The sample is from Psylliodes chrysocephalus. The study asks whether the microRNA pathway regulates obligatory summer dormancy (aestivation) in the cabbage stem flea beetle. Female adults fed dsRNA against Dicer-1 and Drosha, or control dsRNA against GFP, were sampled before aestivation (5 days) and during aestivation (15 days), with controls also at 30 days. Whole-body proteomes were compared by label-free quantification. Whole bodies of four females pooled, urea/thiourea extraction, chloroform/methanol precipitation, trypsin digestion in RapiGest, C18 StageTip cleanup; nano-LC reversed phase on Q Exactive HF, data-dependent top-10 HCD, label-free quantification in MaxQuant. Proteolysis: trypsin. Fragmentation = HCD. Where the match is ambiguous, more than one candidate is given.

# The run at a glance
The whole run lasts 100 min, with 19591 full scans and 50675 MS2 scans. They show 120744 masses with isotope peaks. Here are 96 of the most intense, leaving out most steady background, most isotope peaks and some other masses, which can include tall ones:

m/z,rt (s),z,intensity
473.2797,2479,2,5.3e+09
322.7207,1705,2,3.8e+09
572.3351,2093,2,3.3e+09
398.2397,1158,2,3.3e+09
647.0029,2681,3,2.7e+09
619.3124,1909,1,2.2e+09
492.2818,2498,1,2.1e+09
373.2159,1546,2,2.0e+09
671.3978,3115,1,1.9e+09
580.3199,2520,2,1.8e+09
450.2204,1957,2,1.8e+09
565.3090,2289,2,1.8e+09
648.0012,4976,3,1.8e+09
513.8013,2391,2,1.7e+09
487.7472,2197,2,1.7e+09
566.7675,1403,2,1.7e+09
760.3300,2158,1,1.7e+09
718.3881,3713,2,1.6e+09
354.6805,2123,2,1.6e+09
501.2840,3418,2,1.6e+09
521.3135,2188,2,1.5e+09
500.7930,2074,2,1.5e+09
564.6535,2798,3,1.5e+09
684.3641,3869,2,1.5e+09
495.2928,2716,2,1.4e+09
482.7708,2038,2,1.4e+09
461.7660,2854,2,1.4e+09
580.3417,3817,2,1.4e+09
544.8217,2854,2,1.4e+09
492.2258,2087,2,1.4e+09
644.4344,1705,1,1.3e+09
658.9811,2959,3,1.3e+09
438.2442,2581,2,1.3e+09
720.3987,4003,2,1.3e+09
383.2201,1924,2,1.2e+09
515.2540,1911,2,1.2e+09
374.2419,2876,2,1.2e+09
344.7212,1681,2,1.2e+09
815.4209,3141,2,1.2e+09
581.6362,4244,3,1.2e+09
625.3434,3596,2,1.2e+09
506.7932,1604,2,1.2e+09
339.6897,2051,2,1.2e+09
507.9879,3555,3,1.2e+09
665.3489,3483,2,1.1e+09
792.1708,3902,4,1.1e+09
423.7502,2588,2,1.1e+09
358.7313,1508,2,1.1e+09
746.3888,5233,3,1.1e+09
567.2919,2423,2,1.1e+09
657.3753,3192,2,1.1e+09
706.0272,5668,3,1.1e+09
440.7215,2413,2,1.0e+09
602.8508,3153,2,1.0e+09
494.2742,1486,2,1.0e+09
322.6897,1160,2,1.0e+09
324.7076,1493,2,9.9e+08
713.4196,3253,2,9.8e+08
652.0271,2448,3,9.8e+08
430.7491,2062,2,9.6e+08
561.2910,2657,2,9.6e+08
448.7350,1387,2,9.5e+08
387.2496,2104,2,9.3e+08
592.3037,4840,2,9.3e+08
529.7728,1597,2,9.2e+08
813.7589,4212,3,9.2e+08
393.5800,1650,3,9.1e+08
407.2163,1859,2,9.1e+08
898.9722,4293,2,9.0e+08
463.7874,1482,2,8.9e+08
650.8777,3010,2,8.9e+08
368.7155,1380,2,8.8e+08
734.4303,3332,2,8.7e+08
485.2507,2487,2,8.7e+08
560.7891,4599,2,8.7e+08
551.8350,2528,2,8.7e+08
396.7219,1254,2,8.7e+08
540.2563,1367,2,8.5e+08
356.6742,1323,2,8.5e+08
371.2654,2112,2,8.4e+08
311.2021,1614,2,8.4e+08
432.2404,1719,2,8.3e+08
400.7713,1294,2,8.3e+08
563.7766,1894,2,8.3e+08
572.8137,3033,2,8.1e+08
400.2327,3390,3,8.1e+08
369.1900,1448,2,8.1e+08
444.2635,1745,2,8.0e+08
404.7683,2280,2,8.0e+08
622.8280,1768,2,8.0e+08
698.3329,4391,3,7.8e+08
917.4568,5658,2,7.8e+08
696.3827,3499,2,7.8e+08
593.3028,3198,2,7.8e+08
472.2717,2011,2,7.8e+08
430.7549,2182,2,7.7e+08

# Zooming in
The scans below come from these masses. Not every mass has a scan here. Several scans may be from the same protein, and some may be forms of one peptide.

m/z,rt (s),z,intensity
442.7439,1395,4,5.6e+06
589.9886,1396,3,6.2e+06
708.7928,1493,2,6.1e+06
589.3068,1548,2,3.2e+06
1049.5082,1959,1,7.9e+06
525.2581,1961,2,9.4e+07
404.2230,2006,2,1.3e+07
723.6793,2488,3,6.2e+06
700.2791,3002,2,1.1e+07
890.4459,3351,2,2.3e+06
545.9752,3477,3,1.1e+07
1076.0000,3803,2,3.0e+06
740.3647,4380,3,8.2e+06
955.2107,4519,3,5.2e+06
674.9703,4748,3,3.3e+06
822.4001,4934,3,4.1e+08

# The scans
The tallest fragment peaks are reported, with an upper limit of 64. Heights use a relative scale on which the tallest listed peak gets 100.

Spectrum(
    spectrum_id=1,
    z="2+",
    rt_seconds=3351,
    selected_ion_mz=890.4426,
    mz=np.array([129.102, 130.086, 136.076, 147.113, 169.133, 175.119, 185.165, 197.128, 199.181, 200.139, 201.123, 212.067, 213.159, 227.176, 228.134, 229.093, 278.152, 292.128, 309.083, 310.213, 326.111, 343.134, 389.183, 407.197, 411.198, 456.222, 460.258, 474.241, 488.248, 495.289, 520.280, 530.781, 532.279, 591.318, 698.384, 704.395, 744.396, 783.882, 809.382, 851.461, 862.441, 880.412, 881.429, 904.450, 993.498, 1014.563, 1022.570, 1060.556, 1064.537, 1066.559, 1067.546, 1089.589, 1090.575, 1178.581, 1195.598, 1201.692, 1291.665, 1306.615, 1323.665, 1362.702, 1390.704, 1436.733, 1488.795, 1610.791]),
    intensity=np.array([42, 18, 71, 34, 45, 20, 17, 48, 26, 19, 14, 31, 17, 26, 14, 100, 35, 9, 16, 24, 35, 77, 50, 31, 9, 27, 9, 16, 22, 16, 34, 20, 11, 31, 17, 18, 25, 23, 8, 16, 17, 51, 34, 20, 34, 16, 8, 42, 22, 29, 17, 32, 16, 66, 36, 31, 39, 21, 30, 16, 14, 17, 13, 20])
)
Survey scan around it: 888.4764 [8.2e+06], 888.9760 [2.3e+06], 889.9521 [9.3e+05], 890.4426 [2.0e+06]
Possible peptides:
1. NNNLQENTFLAIEMK isolated at M+1, probability 0.99
Fragment ions: y1 = 147.113; y2 = 278.152; y3 = 407.197; y4 = 520.280; y5 = 591.318; y6 = 704.395; y7 = 851.461; y9 = 1066.559; y10 = 1195.598; y11 = 1323.665; y12 = 1436.733; b2 = 229.093; b3 = 343.134; b4 = 456.222; y1-H2O = 129.102; y1-NH3 = 130.086; y3-H2O = 389.183; y10-NH3 = 1178.581; y11-NH3 = 1306.615; b2-NH3 = 212.067; b3-NH3 = 326.111; p-NH3^2 = 881.429; int. NL-CO = 200.139; int. NL = 228.134

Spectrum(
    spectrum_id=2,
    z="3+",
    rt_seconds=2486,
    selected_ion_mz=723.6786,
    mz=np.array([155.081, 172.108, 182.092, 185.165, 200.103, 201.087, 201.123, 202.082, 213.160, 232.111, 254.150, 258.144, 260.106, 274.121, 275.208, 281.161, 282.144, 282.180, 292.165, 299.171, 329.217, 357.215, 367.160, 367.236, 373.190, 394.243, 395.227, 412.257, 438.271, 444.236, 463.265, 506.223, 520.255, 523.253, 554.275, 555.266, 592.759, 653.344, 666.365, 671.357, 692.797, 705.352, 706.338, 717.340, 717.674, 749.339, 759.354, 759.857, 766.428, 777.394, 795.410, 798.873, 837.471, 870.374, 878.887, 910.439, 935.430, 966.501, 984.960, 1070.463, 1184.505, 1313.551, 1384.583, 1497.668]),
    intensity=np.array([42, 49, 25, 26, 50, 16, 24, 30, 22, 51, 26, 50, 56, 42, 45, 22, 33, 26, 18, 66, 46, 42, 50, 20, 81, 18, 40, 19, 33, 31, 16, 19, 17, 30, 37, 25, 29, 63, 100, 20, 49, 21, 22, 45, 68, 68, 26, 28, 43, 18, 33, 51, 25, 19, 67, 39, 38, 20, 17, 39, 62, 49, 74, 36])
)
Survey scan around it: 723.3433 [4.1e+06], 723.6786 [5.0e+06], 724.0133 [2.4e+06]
Possible peptides:
1. QAVLC[+57.0215]VLAENC[+57.0215]DEPMYKK isolated at M+1, probability 0.99
Fragment ions: y2 = 275.208; y3 = 438.271; y5 = 666.365; y6 = 795.410; y7 = 910.439; y8 = 1070.463; y9 = 1184.505; y9^2 = 592.759; y10 = 1313.551; y11 = 1384.583; y11^2 = 692.797; y12 = 1497.668; y12^2 = 749.339; y13^2 = 798.873; y14^2 = 878.887; y15^2 = 935.430; y16^2 = 984.960; b2 = 200.103; b3 = 299.171; b4 = 412.257; b6 = 671.357; y6-H2O = 777.394; y14-NH3^2 = 870.374; b2-H2O = 182.092; b3-H2O = 281.161; b3-NH3 = 282.144; b4-H2O = 394.243; b4-NH3 = 395.227; b5-H2O = 554.275; b5-NH3 = 555.266; b6-H2O = 653.344; b7-H2O = 766.428; b8-H2O = 837.471; b9-H2O = 966.501; a2 = 172.108; p-H2O^3 = 717.340; p-NH3^3 = 717.674; int. VL-CO = 185.165; int. AE = 201.087; int. VL = 213.160; int. C[+57.0215]V-CO = 232.111; int. C[+57.0215]V = 260.106; int. LC[+57.0215] = 274.121; int. YK = 292.165; int. VLC[+57.0215] = 373.190; int. PMYK = 520.255

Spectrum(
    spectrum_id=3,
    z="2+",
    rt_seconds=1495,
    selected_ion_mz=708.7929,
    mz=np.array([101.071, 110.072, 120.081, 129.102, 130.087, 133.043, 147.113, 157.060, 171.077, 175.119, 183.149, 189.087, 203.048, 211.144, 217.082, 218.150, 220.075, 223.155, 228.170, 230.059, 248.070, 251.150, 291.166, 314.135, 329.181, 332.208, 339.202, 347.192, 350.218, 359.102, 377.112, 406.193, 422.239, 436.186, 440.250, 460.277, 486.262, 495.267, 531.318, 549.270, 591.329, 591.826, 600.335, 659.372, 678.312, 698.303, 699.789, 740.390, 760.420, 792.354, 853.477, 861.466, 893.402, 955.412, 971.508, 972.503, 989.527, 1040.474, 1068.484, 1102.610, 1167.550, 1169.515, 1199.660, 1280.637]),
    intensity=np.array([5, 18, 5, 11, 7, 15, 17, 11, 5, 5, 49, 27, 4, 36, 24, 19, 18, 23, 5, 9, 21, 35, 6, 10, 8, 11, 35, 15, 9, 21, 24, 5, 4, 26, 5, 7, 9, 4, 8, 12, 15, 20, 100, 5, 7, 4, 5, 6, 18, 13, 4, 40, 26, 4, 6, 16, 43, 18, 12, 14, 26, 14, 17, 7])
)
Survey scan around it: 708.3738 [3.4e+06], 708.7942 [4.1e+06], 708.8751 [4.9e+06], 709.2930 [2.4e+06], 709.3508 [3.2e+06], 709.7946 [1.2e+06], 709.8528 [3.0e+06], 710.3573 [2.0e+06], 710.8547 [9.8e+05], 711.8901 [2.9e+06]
Possible peptides:
1. C[+57.0215]SEFTNEIC[+57.0215]EK, probability 0.99
Fragment ions: y1 = 147.113; y3 = 436.186; y4 = 549.270; y5 = 678.312; y6 = 792.354; y7 = 893.402; y8 = 1040.474; y9 = 1169.515; b2 = 248.070; b3 = 377.112; y1-H2O = 129.102; y1-NH3 = 130.087; b2-H2O = 230.059; b3-H2O = 359.102; a1 = 133.043; a2 = 220.075; p-H2O^2 = 699.789; imm F = 120.081
Further peaks fit a co-eluting peptide: SEPLQTTQAIEAK [z=2] - b2 = 217.082; y2 = 218.150; b3 = 314.135; y3 = 347.192; y4 = 460.277; y6 = 659.372; y7 = 760.420; y8 = 861.466; y9 = 989.527; y10 = 1102.610; y11 = 1199.660

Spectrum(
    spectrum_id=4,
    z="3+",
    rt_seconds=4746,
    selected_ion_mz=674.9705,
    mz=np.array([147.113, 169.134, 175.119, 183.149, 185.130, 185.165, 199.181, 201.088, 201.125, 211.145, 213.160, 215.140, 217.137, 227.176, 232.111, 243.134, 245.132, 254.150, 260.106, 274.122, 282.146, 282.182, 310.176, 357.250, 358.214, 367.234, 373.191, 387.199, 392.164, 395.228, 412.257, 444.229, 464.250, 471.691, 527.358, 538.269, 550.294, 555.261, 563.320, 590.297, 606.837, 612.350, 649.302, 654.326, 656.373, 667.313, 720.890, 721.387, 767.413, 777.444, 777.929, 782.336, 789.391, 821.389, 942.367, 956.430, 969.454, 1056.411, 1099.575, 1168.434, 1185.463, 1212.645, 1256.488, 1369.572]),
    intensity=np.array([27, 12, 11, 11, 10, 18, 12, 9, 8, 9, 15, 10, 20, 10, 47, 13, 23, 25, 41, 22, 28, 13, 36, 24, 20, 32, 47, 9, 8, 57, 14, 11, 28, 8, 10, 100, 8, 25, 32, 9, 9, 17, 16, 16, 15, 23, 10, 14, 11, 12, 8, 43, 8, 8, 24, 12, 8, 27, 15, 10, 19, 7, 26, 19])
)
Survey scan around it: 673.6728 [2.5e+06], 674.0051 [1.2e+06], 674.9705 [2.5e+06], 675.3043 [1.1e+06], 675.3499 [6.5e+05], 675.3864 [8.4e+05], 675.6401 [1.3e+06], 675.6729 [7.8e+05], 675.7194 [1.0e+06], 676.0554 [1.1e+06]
Possible peptides:
1. [-17.0265]-QAVLC[+57.0215]VLAENC[+57.0215]DEPMYK, probability 0.99
Fragment ions: y1 = 147.113; y2 = 310.176; y4 = 538.269; y5 = 667.313; y6 = 782.336; y7 = 942.367; y7^2 = 471.691; y8 = 1056.411; y9 = 1185.463; y10 = 1256.488; y11 = 1369.572; y16^2 = 956.430; b3 = 282.146; b4 = 395.228; b5 = 555.261; b6 = 654.326; b7 = 767.413; y5-H2O = 649.302; y9-NH3 = 1168.434; a3 = 254.150; a4 = 367.234; int. LA = 185.130; int. VL-CO = 185.165; int. AE = 201.088; int. VL = 213.160; int. C[+57.0215]V-CO = 232.111; int. C[+57.0215]V = 260.106; int. LC[+57.0215] = 274.122; int. VLC[+57.0215] = 373.191; int. PMY = 392.164; int. AVLC[+57.0215] = 444.229

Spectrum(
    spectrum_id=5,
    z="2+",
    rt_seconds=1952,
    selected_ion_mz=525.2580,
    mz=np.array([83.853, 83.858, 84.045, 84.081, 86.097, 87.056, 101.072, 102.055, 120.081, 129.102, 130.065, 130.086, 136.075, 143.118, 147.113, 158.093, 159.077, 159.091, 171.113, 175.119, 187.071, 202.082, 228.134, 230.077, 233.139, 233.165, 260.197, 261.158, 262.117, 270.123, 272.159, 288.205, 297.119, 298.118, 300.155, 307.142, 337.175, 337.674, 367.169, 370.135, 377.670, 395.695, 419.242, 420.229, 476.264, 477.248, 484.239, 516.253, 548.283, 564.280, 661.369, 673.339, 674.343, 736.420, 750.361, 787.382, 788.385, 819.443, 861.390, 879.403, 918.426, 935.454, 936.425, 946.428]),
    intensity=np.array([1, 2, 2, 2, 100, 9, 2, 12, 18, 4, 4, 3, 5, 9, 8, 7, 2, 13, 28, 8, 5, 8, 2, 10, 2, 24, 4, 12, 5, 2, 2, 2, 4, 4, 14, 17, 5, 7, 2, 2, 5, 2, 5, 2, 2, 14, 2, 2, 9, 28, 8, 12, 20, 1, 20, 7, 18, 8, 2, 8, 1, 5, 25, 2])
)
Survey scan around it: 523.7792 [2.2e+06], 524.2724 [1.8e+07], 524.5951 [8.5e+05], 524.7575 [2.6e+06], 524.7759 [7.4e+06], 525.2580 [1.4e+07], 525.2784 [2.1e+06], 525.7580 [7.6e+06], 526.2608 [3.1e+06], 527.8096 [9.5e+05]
Possible peptides:
1. LGEWSGLC[+57.0215]K, probability 0.99
Fragment ions: y1 = 147.113; y2 = 307.142; y3 = 420.229; y4 = 477.248; y5 = 564.280; y6 = 750.361; y7 = 879.403; y8 = 936.425; b2 = 171.113; b3 = 300.155; y1-H2O = 129.102; y1-NH3 = 130.086; y6-NH3^2 = 367.169; y7-H2O = 861.390; a2 = 143.118; a3 = 272.159; p-H2O^2 = 516.253; int. GE-CO = 159.077; int. GE = 187.071; imm E-H2O = 84.045; imm K-NH3 = 84.081; imm L/I = 86.097; imm E = 102.055; imm W = 159.091

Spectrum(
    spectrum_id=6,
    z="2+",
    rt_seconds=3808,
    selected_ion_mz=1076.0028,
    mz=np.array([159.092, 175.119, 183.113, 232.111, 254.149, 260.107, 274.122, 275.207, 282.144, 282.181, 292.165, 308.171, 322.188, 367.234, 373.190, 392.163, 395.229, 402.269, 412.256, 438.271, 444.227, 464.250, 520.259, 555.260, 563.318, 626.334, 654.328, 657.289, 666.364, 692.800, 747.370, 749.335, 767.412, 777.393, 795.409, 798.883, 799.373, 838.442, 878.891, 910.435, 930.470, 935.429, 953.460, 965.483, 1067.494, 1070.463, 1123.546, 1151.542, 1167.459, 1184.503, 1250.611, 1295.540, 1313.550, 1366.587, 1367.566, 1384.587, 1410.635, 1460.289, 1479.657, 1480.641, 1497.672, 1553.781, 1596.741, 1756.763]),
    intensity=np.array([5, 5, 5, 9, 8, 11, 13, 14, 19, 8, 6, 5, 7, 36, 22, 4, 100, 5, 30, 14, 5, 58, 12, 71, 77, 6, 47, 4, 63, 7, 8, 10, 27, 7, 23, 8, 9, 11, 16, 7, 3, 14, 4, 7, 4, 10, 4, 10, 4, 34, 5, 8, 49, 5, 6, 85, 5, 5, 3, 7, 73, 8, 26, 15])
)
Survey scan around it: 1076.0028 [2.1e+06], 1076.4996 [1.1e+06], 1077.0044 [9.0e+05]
Compared with scan 4, the neutral mass is about 128.10 Da heavier. Recurring here: scan 4's b3, b4, b5, b6 and b7. Moved by the same mass: that scan's y1 to 275.207 (y2 here), y2 to 438.271 (y3 here), y4 to 666.364 (y5 here), y5 to 795.409 (y6 here), y6 to 910.435 (y7 here).
Possible peptides:
1. [-17.0265]-QAVLC[+57.0215]VLAENC[+57.0215]DEPMYKK, probability 0.99
Fragment ions: y2 = 275.207; y3 = 438.271; y5 = 666.364; y6 = 795.409; y7 = 910.435; y8 = 1070.463; y9 = 1184.503; y10 = 1313.550; y11 = 1384.587; y11^2 = 692.800; y12 = 1497.672; y12^2 = 749.335; y13 = 1596.741; y14 = 1756.763; y14^2 = 878.891; y15^2 = 935.429; b3 = 282.144; b4 = 395.229; b5 = 555.260; b6 = 654.328; b7 = 767.412; b8 = 838.442; y6-H2O = 777.393; y10-H2O = 1295.540; y11-H2O = 1366.587; y11-NH3 = 1367.566; y12-H2O = 1479.657; y12-NH3 = 1480.641; a3 = 254.149; a4 = 367.234; a6 = 626.334; p-NH3^2 = 1067.494; int. C[+57.0215]V-CO = 232.111; int. C[+57.0215]V = 260.107; int. LC[+57.0215] = 274.122; int. YK = 292.165; int. VLC[+57.0215] = 373.190; int. PMY = 392.163; int. AVLC[+57.0215] = 444.227; int. PMYK = 520.259

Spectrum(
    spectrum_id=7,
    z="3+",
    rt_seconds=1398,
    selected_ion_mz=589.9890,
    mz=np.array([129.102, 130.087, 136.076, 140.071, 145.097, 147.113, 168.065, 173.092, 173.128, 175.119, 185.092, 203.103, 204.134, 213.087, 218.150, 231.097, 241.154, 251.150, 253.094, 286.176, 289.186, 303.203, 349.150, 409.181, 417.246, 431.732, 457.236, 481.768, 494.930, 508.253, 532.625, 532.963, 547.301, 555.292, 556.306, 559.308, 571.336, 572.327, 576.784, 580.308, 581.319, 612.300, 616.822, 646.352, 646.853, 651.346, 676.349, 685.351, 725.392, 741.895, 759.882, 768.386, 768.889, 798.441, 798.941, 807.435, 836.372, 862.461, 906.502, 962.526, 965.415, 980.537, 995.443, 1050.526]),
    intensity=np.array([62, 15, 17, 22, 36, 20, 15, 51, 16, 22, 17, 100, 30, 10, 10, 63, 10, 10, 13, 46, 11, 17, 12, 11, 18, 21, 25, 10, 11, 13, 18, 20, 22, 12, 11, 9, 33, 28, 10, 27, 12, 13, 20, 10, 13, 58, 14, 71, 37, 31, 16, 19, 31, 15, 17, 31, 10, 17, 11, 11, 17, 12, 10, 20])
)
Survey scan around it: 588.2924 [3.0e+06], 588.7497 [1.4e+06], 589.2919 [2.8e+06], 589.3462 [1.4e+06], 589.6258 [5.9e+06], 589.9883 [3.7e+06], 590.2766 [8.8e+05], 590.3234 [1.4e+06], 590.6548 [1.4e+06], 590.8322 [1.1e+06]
Possible peptides:
1. TALIHDGVVHGLHEAAK, probability 0.99
Fragment ions: y1 = 147.113; y2 = 218.150; y3 = 289.186; y3^2 = 145.097; y5 = 555.292; y7 = 725.392; y8 = 862.461; y8^2 = 431.732; y11^2 = 559.308; y12^2 = 616.822; y13^2 = 685.351; y14^2 = 741.895; y14^3 = 494.930; y15^2 = 798.441; y15^3 = 532.625; y16^3 = 556.306; b2 = 173.092; b3 = 286.176; b6 = 651.346; b8 = 807.435; b9 = 906.502; y1-H2O = 129.102; y1-NH3 = 130.087; y13-H2O^2 = 676.349; int. HDGV = 409.181; y15^3 13C = 532.963; y15^2 13C = 798.941
Further peaks fit a co-eluting peptide: TEEDLKNEGVAYNVGK [z=3] - y2 = 204.134; b2 = 231.097; y3 = 303.203; y4 = 417.246; y5 = 580.308; y10 = 1050.526

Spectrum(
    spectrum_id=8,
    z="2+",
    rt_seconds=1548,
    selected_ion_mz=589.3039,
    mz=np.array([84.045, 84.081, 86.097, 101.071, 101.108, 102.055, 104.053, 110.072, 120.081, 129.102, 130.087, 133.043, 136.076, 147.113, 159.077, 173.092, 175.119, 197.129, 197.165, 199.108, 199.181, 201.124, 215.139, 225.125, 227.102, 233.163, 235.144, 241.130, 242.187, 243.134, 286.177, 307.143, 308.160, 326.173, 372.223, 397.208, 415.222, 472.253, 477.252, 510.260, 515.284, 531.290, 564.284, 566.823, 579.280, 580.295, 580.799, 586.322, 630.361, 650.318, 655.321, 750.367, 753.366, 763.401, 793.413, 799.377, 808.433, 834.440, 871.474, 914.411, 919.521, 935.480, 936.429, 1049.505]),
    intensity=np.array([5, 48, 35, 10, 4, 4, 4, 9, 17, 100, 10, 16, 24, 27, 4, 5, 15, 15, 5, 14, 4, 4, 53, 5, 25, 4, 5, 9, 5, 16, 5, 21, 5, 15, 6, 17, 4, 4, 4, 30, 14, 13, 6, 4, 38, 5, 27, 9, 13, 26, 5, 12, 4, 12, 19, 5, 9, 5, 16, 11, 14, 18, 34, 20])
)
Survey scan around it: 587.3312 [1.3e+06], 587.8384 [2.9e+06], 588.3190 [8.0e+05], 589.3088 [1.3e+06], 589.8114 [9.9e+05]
Relative to scan 5, the neutral mass is about 128.09 Da heavier. Recurring here: that scan's y1, y2, y4, y5, y6 and y8.
Possible peptides:
1. KLGEWSGLC[+57.0215]K, probability 0.99
Fragment ions: y1 = 147.113; y2 = 307.143; y4 = 477.252; y5 = 564.284; y6 = 750.367; y8 = 936.429; y9 = 1049.505; b2 = 242.187; b8 = 871.474; y1-H2O = 129.102; y1-NH3 = 130.087; a1 = 101.108; p-H2O^2 = 580.295; p-NH3^2 = 580.799; imm E-H2O = 84.045; imm K-NH3 = 84.081; imm L/I = 86.097; imm E = 102.055; imm C(cam) = 133.043

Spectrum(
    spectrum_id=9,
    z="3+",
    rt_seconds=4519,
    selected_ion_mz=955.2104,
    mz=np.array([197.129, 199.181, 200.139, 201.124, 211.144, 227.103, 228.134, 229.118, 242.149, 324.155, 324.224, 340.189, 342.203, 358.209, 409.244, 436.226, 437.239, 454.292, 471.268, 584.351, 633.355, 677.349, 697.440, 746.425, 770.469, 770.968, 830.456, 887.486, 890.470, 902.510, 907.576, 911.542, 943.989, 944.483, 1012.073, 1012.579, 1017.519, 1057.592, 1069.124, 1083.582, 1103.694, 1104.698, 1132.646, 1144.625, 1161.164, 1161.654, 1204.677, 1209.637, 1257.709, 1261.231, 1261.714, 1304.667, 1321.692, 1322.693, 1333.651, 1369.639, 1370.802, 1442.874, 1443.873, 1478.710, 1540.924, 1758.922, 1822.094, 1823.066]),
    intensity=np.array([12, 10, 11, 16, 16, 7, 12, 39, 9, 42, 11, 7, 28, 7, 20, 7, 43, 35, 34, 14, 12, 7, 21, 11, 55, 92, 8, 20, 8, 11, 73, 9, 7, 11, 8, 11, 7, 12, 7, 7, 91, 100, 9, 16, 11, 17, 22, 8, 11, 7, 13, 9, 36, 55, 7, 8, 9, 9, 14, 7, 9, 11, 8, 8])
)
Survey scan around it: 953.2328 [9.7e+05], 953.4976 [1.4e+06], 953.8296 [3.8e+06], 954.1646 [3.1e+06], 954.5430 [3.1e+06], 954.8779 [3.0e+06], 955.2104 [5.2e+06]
Possible peptides:
1. EVILSGGAINSPQILLLSGIGPSEELKK isolated at M+1, probability 0.85
Fragment ions: y7 = 830.456; y8 = 887.486; y10 = 1057.592; y11 = 1144.625; y12 = 1257.709; y13 = 1370.802; y17 = 1822.094; y17^2 = 911.542; y19^2 = 1012.073; y22^2 = 1132.646; y23^2 = 1161.164; y24^2 = 1204.677; y25^2 = 1261.231; b2 = 229.118; b3 = 342.203; y6-H2O^2 = 358.209; a2 = 201.124; y19^2 13C = 1012.579

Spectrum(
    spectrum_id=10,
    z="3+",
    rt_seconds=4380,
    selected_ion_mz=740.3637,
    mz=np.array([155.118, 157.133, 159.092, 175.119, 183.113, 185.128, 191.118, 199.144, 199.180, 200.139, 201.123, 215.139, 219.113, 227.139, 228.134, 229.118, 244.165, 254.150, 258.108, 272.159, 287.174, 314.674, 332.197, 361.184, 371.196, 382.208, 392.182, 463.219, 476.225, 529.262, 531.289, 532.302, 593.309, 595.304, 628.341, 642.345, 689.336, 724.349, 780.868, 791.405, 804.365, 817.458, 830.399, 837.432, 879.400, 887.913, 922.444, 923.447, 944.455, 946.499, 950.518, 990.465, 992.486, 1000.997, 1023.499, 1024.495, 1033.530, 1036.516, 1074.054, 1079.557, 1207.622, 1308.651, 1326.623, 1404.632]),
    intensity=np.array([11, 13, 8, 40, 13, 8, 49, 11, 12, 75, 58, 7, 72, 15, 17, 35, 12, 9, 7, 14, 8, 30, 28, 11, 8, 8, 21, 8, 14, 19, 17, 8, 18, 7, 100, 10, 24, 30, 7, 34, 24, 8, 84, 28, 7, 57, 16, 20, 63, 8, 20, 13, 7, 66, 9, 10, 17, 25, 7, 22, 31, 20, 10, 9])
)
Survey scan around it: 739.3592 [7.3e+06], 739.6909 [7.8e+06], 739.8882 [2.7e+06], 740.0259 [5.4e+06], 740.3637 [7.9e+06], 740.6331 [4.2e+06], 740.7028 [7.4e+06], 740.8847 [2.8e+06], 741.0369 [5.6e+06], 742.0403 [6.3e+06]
Possible peptides:
1. FALLDVRPAMDSVDNVWDR, probability 0.90
Fragment ions: y1 = 175.119; y3 = 476.225; y5 = 689.336; y6 = 804.365; y8 = 990.465; y12 = 1404.632; y13^2 = 780.868; y14^2 = 830.399; y15^2 = 887.913; y16^2 = 944.455; y17^2 = 1000.997; y18^2 = 1036.516; b2 = 219.113; b3 = 332.197; y15-NH3^2 = 879.400; y17-NH3^2 = 992.486; a2 = 191.118; int. AL-CO = 157.133; int. AL = 185.128; imm W = 159.092
Further peaks fit a co-eluting peptide: DLYANTVLSGGTTMYPGIADR [z=3] - b2 = 229.118; y3 = 361.184; b3 = 392.182; b4 = 463.219; y5 = 531.289; y6 = 628.341; y7 = 791.405; y8 = 922.444; y9 = 1023.499

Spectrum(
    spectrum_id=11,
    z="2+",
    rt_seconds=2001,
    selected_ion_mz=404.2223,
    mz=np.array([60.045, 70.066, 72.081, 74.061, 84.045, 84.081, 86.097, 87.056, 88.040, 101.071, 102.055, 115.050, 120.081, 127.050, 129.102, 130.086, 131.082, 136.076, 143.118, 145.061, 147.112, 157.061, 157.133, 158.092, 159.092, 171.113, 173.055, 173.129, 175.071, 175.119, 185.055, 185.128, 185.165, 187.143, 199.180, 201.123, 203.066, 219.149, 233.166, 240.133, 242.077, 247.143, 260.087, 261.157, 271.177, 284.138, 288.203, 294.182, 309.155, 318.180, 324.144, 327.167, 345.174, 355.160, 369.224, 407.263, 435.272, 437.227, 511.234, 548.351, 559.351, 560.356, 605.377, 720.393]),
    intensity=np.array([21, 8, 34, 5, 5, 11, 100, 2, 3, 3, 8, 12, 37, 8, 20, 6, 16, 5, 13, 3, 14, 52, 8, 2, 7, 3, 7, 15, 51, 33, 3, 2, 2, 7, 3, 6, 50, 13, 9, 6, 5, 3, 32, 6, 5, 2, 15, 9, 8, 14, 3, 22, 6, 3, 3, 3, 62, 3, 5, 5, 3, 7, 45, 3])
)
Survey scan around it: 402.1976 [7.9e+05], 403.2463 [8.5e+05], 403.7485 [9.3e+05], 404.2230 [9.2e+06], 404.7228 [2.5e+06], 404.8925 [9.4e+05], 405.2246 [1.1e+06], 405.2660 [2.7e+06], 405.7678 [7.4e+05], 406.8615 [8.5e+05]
Possible peptides:
1. SDGLFLR, probability 0.99
Fragment ions: y1 = 175.119; y2 = 288.203; y3 = 435.272; y4 = 548.351; y5 = 605.377; b2 = 203.066; b3 = 260.087; y1-NH3 = 158.092; y2-NH3 = 271.177; b2-H2O = 185.055; b3-H2O = 242.077; b4-H2O = 355.160; a1 = 60.045; a2 = 175.071; int. GL-CO = 143.118; int. DG-CO = 145.061; int. GL = 171.113; int. DG = 173.055; int. LF-CO = 233.166; int. LF = 261.157; int. GLF = 318.180; imm L/I = 86.097; imm D = 88.040; imm F = 120.081

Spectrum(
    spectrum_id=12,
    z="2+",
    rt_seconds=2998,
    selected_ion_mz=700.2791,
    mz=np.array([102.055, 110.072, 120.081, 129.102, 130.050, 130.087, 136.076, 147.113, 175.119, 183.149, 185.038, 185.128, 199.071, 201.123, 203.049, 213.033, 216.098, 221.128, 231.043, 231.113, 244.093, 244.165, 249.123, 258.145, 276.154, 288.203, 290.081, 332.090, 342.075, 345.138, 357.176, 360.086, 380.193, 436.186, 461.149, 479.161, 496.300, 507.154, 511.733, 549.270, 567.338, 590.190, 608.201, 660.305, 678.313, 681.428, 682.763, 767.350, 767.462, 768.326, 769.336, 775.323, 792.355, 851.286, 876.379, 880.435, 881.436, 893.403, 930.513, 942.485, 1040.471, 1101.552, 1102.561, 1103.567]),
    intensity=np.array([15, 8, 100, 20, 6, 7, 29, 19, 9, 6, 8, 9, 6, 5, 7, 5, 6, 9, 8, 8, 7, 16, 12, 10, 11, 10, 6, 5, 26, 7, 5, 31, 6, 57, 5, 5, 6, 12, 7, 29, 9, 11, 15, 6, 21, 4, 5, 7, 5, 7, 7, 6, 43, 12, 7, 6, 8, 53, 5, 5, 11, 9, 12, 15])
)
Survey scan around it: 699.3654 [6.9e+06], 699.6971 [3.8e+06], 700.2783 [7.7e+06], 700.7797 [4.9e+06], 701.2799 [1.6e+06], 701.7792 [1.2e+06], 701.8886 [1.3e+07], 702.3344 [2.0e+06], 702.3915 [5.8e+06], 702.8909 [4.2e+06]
Compared with scan 3, the neutral mass is about 17.03 Da lighter. Recurring here: scan 3's y1, y3, y4, y5, y6, y7 and y8. Shifted by that mass: scan 3's b2 to 231.043, b3 to 360.086.
Possible peptides:
1. C[+39.9949]SEFTNEIC[+57.0215]EK, probability 0.75
Fragment ions: y1 = 147.113; y2 = 276.154; y3 = 436.186; y4 = 549.270; y5 = 678.313; y6 = 792.355; y7 = 893.403; y8 = 1040.471; b2 = 231.043; b3 = 360.086; b4 = 507.154; b5 = 608.201; b7 = 851.286; y1-H2O = 129.102; y1-NH3 = 130.087; y2-H2O = 258.145; y5-H2O = 660.305; y6-NH3 = 775.323; y7-NH3 = 876.379; y8-H2O^2 = 511.733; b2-H2O = 213.033; b3-H2O = 342.075; b5-H2O = 590.190; a2 = 203.049; a3 = 332.090; a4 = 479.161; int. TN = 216.098; int. FT-CO = 221.128; int. FT-H2O = 231.113; int. NE = 244.093; int. FT = 249.123; int. C[+57.0215]E = 290.081; int. TNE = 345.138; int. NEI = 357.176; imm E = 102.055; imm F = 120.081

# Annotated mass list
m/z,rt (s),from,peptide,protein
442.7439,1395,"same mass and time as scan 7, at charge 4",TALIHDGVVHGLHEAAK,40S ribosomal protein S12 (A0A9P0D6X1)
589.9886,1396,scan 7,TALIHDGVVHGLHEAAK,40S ribosomal protein S12 (A0A9P0D6X1)
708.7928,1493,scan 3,C[+57.0215]SEFTNEIC[+57.0215]EK,"Isocitrate dehydrogenase [NAD] subunit, mitochondrial (A0A9P0CB02)"
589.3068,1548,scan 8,KLGEWSGLC[+57.0215]K,40S ribosomal protein S12 (A0A9P0D6X1)
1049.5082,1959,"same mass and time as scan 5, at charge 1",LGEWSGLC[+57.0215]K,40S ribosomal protein S12 (A0A9P0D6X1)
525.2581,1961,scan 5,LGEWSGLC[+57.0215]K,40S ribosomal protein S12 (A0A9P0D6X1)
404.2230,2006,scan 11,SDGLFLR,"Isocitrate dehydrogenase [NAD] subunit, mitochondrial (A0A9P0CB02)"
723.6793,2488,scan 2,QAVLC[+57.0215]VLAENC[+57.0215]DEPMYKK isolated at M+1,40S ribosomal protein S12 (A0A9P0D6X1)
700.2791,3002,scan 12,C[+39.9949]SEFTNEIC[+57.0215]EK (uncertain),"Isocitrate dehydrogenase [NAD] subunit, mitochondrial (A0A9P0CB02), if the peptide is right"
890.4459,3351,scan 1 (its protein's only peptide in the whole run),NNNLQENTFLAIEMK isolated at M+1,Neutral ceramidase (A0A9P0G7H4) (rests on one peptide)
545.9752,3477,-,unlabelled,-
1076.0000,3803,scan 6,[-17.0265]-QAVLC[+57.0215]VLAENC[+57.0215]DEPMYKK,40S ribosomal protein S12 (A0A9P0D6X1)
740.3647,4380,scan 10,FALLDVRPAMDSVDNVWDR,Holocytochrome c-type synthase (A0A9P0DEK3)
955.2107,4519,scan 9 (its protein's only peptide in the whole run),EVILSGGAINSPQILLLSGIGPSEELKK isolated at M+1,Glucose-methanol-choline oxidoreductase N-terminal domain-containing protein (A0A9P0D4A1) (rests on one peptide)
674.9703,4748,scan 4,[-17.0265]-QAVLC[+57.0215]VLAENC[+57.0215]DEPMYK,40S ribosomal protein S12 (A0A9P0D6X1)
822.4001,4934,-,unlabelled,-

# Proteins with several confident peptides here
- Scans 2, 4, 5, 6, 7 and 8: 5 peptides of 40S ribosomal protein S12 (PSYICH_LOCUS11156, A0A9P0D6X1). These scans cover residues 33-49, 55-72 and 93-102 of its 141 residues.
- Scans 3 and 11: 2 peptides of Isocitrate dehydrogenase [NAD] subunit, mitochondrial (PSYICH_LOCUS1869, A0A9P0CB02). These scans cover residues 229-235 and 372-382 of its 386 residues. Scan 12 may belong here too.